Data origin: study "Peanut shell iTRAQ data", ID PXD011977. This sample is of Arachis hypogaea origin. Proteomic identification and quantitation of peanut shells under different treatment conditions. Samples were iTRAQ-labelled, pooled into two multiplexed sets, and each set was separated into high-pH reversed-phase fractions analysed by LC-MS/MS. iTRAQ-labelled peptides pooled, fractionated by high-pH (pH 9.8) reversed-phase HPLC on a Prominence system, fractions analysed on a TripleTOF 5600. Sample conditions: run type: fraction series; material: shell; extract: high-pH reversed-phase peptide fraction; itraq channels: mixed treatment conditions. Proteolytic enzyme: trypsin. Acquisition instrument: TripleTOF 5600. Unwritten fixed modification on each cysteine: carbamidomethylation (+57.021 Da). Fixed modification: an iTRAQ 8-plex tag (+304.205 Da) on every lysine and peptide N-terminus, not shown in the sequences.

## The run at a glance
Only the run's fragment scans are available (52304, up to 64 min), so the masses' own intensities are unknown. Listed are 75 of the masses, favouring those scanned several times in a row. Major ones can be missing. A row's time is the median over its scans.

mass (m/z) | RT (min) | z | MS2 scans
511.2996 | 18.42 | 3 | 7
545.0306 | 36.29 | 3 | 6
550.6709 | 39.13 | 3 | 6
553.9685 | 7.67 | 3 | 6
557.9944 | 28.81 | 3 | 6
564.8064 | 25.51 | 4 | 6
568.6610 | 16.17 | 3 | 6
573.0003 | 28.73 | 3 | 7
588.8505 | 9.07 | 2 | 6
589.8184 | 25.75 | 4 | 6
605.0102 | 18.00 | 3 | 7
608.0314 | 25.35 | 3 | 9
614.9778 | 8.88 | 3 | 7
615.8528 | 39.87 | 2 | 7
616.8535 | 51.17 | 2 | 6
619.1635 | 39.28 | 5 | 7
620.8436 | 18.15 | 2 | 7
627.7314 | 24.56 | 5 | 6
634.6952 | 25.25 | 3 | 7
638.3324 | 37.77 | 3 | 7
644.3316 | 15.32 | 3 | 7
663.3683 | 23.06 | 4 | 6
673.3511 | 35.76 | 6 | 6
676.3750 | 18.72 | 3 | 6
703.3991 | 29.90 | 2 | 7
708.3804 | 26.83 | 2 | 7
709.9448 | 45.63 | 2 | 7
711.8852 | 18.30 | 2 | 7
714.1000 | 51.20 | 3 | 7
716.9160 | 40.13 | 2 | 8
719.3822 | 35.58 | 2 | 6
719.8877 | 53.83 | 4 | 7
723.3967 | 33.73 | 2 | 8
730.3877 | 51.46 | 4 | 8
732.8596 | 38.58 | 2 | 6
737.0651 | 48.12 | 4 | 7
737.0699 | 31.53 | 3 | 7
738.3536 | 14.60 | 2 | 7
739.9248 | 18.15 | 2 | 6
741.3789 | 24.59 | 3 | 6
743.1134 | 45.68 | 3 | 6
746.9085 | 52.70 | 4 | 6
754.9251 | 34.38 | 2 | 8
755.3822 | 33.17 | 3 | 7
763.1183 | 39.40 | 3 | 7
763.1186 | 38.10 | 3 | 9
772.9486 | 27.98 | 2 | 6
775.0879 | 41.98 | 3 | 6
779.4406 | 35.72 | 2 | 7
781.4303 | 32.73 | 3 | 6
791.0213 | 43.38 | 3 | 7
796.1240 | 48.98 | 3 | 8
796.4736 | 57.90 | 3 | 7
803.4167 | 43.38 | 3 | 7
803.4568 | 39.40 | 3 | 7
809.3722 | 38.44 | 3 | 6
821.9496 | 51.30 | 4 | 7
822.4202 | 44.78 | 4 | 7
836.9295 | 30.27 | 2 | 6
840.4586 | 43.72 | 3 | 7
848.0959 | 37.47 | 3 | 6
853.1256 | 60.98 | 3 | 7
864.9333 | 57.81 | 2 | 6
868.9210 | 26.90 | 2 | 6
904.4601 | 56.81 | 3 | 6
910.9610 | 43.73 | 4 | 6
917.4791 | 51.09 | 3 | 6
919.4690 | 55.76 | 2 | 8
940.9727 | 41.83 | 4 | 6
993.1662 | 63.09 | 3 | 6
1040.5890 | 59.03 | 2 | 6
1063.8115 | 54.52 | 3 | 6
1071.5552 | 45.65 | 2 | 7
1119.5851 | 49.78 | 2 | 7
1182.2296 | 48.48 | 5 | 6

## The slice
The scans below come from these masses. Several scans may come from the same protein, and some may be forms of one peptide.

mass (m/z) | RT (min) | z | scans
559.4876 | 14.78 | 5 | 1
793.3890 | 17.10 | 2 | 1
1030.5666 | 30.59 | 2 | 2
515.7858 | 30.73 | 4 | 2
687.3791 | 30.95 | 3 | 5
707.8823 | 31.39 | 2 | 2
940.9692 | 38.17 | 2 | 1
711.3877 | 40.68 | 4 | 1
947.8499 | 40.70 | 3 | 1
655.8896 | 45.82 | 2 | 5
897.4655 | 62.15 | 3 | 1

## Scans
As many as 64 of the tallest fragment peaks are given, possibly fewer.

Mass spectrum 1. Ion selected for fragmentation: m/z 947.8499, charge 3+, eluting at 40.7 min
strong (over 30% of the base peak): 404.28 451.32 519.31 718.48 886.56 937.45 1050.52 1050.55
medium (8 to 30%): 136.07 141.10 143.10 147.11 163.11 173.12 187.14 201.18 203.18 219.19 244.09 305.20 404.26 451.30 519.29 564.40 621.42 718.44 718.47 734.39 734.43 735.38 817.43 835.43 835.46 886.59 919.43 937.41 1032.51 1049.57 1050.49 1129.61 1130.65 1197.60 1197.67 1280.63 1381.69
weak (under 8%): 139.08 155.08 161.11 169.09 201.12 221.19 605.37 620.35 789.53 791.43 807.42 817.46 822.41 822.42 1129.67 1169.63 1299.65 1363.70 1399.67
Annotated peaks:
- y1 +K, 451.32
- y2 +L, 564.40
- y3 +G, 621.42
- y4 +P, 718.48
- y5 +A, 789.53
- y6 +P, 886.56
- y8 +NE, 1129.67
- b1 +V, 404.28
- b2 +D, 519.31
- b3 +T, 620.35
- b4 +D, 735.38
- b5 +S, 822.41
- b6 +N[Deamidated], 937.45
- b7 +L, 1050.52
- b8 +F, 1197.60
- b10 +TT, 1399.67
- b6-H2O, 919.43
- b7-H2O, 1032.51
- b9-H2O, 1280.63
- b10-H2O, 1381.69
- NE internal, 244.09
Sequences that fit:
1. VDTDSN[Deamidated]LFTTITVNEPAPGLK, probability 0.99

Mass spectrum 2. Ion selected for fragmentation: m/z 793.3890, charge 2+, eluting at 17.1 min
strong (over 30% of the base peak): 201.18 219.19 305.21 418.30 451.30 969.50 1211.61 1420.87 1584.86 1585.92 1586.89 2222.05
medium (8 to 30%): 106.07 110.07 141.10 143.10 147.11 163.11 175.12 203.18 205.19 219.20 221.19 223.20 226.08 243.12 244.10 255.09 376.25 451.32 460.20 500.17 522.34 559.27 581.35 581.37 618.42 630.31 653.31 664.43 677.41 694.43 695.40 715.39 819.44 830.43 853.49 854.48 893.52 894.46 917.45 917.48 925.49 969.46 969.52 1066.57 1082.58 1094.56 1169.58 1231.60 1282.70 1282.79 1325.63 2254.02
Annotated peaks:
- b1 +I, 418.30
- b2 +Y, 581.37
- b6, 969.50
- b7 +L, 1082.58
- b8 +E, 1211.61
- b9 +N, 1325.63
- y2-NH3, 244.10
Sequences that fit:
1. IYADSDLENQN, probability 0.55

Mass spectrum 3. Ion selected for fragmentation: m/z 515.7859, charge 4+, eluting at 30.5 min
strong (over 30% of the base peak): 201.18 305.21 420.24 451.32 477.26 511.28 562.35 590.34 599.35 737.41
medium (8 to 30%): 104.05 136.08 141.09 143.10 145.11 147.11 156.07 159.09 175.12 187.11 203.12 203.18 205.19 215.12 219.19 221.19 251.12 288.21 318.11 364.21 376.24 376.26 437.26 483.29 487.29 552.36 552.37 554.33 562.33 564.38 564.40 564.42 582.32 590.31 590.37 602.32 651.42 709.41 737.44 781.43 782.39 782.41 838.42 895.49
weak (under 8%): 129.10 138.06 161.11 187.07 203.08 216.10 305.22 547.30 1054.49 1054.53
Annotated peaks:
- y1 +K, 451.32
- y2 +L, 564.40
- b1 +D, 420.24
- b2 +G, 477.26
- b3 +L, 590.34
- b4 +F, 737.41
- a3, 562.35
- a4, 709.41
- precursor-H2O++++, 511.28
- MAD internal, 318.11
- imm M, 104.05
- intact tag, 305.21
Sequences that fit:
1. DGLFMADVNTQLK, probability 0.99

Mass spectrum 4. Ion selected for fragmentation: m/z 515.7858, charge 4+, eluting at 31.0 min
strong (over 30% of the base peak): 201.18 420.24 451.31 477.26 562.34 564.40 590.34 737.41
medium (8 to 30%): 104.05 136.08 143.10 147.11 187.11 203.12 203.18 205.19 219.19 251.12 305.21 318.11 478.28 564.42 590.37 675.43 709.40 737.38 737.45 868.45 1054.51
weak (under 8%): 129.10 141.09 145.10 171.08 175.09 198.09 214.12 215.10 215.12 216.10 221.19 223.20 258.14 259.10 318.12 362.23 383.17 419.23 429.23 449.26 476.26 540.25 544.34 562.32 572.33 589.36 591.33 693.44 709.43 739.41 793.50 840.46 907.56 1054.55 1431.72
The same precursor as scan 3. The peaks in common include that scan's b1, b2, b3, b4, y1 and y2.
Annotated peaks:
- y1 +K, 451.31
- y2 +L, 564.40
- y4 +TQ, 793.50
- y5 +N, 907.56
- b1 +D, 420.24
- b2 +G, 477.26
- b3 +L, 590.34
- b4 +F, 737.41
- b5 +M, 868.45
- b7 +AD, 1054.51
- y3-NH3, 675.43
- b3-H2O, 572.33
- a2, 449.26
- a3, 562.34
- DV-CO internal, 187.11
- NT-H2O internal, 198.09
- VN internal, 214.12
- DV internal, 215.10
- NT internal, 216.10
- MAD internal, 318.11
- imm M, 104.05
- intact tag, 305.21
Sequences that fit:
1. DGLFMADVNTQLK, probability 0.99

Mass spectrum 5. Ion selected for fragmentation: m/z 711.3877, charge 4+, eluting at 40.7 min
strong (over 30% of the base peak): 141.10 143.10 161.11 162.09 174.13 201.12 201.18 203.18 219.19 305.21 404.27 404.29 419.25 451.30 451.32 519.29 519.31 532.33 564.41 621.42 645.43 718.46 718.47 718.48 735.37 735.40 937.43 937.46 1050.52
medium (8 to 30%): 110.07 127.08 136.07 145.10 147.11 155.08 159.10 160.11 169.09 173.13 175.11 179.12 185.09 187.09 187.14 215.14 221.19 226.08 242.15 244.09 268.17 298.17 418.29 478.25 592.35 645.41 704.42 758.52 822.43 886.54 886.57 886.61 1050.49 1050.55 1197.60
Annotated peaks:
- y1 +K, 451.32
- y2 +L, 564.41
- y3 +G, 621.42
- y4 +P, 718.48
- y6 +PA, 886.57
- b2 +VD, 519.31
- b4 +TD, 735.37
- b5 +S, 822.43
- b6 +N[Deamidated], 937.43
- b7 +L, 1050.52
- b8 +F, 1197.60
- PGL internal, 268.17
Sequences that fit:
1. VDTDSN[Deamidated]LFTTITVNEPAPGLK at M+1, probability 0.85
2. VDTDSN[Deamidated]LFTTITVN[Deamidated]EPAPGLK, probability 0.05

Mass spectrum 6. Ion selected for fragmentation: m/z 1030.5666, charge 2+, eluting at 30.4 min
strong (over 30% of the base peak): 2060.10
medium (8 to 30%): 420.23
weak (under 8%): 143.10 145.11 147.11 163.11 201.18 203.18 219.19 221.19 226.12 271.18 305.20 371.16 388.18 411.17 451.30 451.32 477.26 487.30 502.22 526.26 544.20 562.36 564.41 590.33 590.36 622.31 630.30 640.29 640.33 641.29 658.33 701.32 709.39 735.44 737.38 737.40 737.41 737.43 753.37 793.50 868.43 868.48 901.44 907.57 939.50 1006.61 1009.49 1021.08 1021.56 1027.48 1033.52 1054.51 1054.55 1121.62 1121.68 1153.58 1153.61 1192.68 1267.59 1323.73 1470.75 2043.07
The same neutral mass as scan 3, at another charge and at about the same time. Recurring here: that scan's b1, b2, b3, b4, y1 and y2.
Annotated peaks:
- y1 +K, 451.32
- y2 +L, 564.41
- y4 +TQ, 793.50
- y6 +VN, 1006.61
- y7 +D, 1121.62
- y8 +A, 1192.68
- y9 +M, 1323.73
- y10 +F, 1470.75
- b1 +D, 420.23
- b2 +G, 477.26
- b3 +L, 590.33
- b4 +F, 737.41
- b6 +MA, 939.50
- b7 +D, 1054.51
- b8 +V, 1153.58
- a3, 562.36
- precursor-H2O++, 1021.56
Sequences that fit:
1. DGLFMADVNTQLK, probability 0.99

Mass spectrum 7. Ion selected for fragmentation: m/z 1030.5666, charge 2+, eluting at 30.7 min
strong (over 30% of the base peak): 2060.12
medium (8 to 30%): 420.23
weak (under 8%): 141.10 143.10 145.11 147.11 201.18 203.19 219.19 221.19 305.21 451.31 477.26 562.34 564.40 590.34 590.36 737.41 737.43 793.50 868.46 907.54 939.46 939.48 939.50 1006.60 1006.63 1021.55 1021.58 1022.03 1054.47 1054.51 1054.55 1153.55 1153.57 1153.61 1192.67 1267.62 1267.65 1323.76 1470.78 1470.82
The same precursor as scan 6 and at about the same time. The peaks in common include scan 6's b7, b8, y1, y2, y4, y6, y8 and y10.
Annotated peaks:
- y1 +K, 451.31
- y2 +L, 564.40
- y4 +TQ, 793.50
- y5 +N, 907.54
- y6 +V, 1006.63
- y8 +AD, 1192.67
- y10 +FM, 1470.78
- b1 +D, 420.23
- b2 +G, 477.26
- b3 +L, 590.34
- b4 +F, 737.41
- b5 +M, 868.46
- b6 +A, 939.50
- b7 +D, 1054.51
- b8 +V, 1153.57
- b9 +N, 1267.62
- a3, 562.34
- precursor-H2O++, 1021.58
- precursor-NH3++, 1022.03
- precursor, 2060.12
- intact tag, 305.21
Sequences that fit:
1. DGLFMADVNTQLK, probability 0.99

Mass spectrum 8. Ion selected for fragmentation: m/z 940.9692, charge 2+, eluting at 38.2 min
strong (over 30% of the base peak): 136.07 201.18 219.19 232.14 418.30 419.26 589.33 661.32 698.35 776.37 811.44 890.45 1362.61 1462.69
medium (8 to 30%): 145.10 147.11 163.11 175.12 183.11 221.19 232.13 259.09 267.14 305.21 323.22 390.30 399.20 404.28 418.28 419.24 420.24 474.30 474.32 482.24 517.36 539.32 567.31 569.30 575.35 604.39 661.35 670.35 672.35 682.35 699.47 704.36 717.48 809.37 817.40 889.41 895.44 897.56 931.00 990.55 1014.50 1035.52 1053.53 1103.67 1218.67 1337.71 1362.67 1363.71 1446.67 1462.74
Annotated peaks:
- y1 +R, 175.12
- y4 +LVS, 474.30
- y5 +D, 589.33
- y6 +D, 704.36
- y8 +YF, 1014.50
- y12, 1462.69
- b1 +N, 419.26
- b3 +VG, 575.35
- imm Y, 136.07
- intact tag, 305.21
Sequences that fit:
1. NVGYEYFDDLVSR, probability 0.99

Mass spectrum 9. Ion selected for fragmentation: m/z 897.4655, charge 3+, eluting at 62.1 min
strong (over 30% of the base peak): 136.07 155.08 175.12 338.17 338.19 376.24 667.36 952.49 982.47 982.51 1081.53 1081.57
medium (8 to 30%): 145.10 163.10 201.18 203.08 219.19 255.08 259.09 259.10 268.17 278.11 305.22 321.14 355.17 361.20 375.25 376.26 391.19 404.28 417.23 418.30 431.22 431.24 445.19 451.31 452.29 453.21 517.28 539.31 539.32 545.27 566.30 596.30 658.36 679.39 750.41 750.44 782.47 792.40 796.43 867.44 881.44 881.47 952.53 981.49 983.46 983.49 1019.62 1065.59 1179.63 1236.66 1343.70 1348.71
Annotated peaks:
- y1 +R, 175.12
- y2 +Y, 338.19
- y3 +D, 453.21
- y4 +I, 566.30
- y5 +I, 679.39
- y6 +A, 750.41
- y7 +M, 881.44
- y8 +A, 952.49
- y9 +L, 1065.59
- y10 +N, 1179.63
- b1 +A, 376.26
- b2 +Y, 539.31
- b3 +Q, 667.36
- b4 +E, 796.43
- b5 +A, 867.44
- b6 +D, 982.47
- b7 +V, 1081.53
- b10 +PGL, 1348.71
- PGL internal, 268.17
- PGLYN internal, 545.27
- PGLYNL internal, 658.36
Sequences that fit:
1. AYQEADVPGLYNLAMAIIDYR, probability 0.99

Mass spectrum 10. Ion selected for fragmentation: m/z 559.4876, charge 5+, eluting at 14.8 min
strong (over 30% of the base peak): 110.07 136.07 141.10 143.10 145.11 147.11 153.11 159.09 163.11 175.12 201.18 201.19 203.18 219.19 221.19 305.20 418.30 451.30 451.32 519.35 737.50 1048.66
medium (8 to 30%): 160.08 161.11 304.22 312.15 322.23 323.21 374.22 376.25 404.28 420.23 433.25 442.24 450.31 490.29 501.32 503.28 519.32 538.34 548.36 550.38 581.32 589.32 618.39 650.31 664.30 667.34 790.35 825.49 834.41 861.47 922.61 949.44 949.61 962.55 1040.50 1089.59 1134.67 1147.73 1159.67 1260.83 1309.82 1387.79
Annotated peaks: nothing assigned
Sequences that fit: none found

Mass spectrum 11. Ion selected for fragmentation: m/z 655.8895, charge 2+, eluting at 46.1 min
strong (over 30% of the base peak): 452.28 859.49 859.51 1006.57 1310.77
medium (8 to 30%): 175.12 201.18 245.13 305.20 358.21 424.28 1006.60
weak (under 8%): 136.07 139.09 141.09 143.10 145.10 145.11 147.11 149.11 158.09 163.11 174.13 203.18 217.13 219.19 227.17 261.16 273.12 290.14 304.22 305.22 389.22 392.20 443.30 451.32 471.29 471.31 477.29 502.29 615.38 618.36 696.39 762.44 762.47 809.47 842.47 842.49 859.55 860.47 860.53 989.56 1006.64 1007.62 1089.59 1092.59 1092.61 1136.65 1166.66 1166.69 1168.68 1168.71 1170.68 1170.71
Annotated peaks:
- y1 +R, 175.12
- y2 +D, 290.14
- y3 +V, 389.22
- y4 +L, 502.29
- y5 +L, 615.38
- y6 +F, 762.44
- y7 +P, 859.51
- b1 +F, 452.28
- b3 +PF, 696.39
- b4 +L, 809.47
- b7 +LVD, 1136.65
- y1-NH3, 158.09
- y2-NH3, 273.12
- y7-NH3, 842.47
- a1, 424.28
- PFLL internal, 471.29
Sequences that fit:
1. FPFLLVDR, probability 0.99

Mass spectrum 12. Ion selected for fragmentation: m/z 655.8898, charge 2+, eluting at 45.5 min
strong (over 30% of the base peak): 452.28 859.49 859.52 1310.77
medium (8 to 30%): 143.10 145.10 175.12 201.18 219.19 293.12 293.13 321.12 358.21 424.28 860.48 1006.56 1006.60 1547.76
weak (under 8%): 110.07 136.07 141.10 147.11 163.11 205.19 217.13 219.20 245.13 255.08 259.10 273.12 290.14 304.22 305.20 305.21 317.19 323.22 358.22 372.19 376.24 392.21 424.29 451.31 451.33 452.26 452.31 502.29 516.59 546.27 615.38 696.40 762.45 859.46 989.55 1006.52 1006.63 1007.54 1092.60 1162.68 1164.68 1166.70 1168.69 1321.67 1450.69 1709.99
Same precursor as scan 11. The peaks in common include that scan's b1, b3, y1, y2, y4, y5 and y6.
Annotated peaks:
- y1 +R, 175.12
- y2 +D, 290.14
- y4 +LV, 502.29
- y5 +L, 615.38
- y6 +F, 762.45
- y7 +P, 859.49
- b1 +F, 452.28
- b3 +PF, 696.40
- y2-NH3, 273.12
- y3-NH3, 372.19
- a1, 424.29
- precursor, 1310.77
- intact tag, 305.21
Sequences that fit:
1. FPFLLVDR, probability 0.99

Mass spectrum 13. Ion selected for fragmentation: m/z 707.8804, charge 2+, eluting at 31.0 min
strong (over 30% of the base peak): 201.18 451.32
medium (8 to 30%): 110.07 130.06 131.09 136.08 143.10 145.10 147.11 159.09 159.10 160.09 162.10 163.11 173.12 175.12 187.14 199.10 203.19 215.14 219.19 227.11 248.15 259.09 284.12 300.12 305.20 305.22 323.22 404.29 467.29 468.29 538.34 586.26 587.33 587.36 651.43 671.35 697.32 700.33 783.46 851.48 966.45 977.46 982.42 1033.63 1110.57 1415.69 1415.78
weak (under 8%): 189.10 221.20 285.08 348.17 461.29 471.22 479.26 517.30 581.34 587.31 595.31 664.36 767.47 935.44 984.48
Annotated peaks:
- y1 +R, 175.12
- y4 +FCI, 595.31
- b1 +V, 404.29
- b3 +EM, 664.36
Sequences that fit:
1. VEMGVFCIR, probability 0.35

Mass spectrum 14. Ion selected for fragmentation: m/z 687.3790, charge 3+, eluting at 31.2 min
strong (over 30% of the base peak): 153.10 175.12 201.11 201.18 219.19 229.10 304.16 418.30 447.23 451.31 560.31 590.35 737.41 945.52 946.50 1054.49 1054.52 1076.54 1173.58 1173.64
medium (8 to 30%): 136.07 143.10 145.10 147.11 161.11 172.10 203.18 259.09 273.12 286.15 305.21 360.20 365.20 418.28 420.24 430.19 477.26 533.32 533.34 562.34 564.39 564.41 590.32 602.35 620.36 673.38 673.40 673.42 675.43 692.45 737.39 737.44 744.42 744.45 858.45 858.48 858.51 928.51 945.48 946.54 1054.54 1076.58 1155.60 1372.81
The same neutral mass as scan 3, at another charge. Recurring here: scan 3's b1, b2, b3, b4 and y1.
Annotated peaks:
- y1 +K, 451.31
- y2 +L, 564.41
- y3 +Q, 692.45
- b1 +D, 420.24
- b2 +G, 477.26
- b3 +L, 590.35
- b4 +F, 737.41
- b7 +MAD, 1054.52
- y3-NH3, 675.43
- a3, 562.34
- intact tag, 305.21
Sequences that fit:
1. DGLFMADVNTQLK, probability 0.99

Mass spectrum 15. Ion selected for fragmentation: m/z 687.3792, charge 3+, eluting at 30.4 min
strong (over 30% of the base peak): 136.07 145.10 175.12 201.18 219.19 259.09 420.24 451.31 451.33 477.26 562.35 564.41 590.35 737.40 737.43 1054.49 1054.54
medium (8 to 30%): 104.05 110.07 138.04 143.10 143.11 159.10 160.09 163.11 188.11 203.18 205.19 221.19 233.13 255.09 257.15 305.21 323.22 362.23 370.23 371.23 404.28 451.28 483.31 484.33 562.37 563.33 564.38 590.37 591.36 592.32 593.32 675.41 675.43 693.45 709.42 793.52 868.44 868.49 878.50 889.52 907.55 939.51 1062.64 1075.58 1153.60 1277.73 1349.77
Same precursor as scan 14. The peaks in common include that scan's b1, b2, b3, y1 and y2.
Annotated peaks:
- y1 +K, 451.31
- y2 +L, 564.41
- y4 +TQ, 793.52
- y5 +N, 907.55
- b1 +D, 420.24
- b2 +G, 477.26
- b3 +L, 590.35
- b5 +FM, 868.44
- b6 +A, 939.51
- b8 +DV, 1153.60
- y3-NH3, 675.43
- a3, 562.35
- imm M, 104.05
- intact tag, 305.21
Sequences that fit:
1. DGLFMADVNTQLK, probability 0.99

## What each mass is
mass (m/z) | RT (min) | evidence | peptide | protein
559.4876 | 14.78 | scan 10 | unknown | -
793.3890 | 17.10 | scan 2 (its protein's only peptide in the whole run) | IYADSDLENQN (uncertain) | HMA domain-containing protein (A0A445DML3), if the peptide is right (rests on one peptide)
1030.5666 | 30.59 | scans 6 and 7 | DGLFMADVNTQLK | Mitochondrial outer membrane protein porin (A0A445B3G3)
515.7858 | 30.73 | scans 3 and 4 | DGLFMADVNTQLK | Mitochondrial outer membrane protein porin (A0A445B3G3)
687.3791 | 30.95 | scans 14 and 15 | DGLFMADVNTQLK | Mitochondrial outer membrane protein porin (A0A445B3G3)
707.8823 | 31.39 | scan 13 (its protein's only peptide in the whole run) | VEMGVFCIR (only a guess) | F-box associated beta-propeller type 1 domain-containing protein (A0A444ZNB8), if the peptide is right (rests on one peptide)
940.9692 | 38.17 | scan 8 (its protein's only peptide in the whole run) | NVGYEYFDDLVSR | Disease resistance RPP13-like protein (A0A445E8T4) (rests on one peptide)
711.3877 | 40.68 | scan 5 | VDTDSN[Deamidated]LFTTITVNEPAPGLK at M+1 | Mitochondrial outer membrane protein porin (A0A445B3G3)
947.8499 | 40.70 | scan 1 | VDTDSN[Deamidated]LFTTITVNEPAPGLK | Mitochondrial outer membrane protein porin (A0A445B3G3)
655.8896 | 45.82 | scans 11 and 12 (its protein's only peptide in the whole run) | FPFLLVDR | 3-hydroxyacyl-[acyl-carrier-protein] dehydratase (A0A445DMN9) (rests on one peptide)
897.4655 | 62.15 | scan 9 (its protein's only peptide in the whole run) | AYQEADVPGLYNLAMAIIDYR | Clu domain-containing protein (A0A444Y1U7) (rests on one peptide)

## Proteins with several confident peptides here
- Scans 1, 3, 4, 5, 6, 7, 14 and 15: 2 peptides of Mitochondrial outer membrane protein porin (Ahy_A10g047731, A0A445B3G3). These scans cover residues 49-61 and 71-91 of its 276 residues.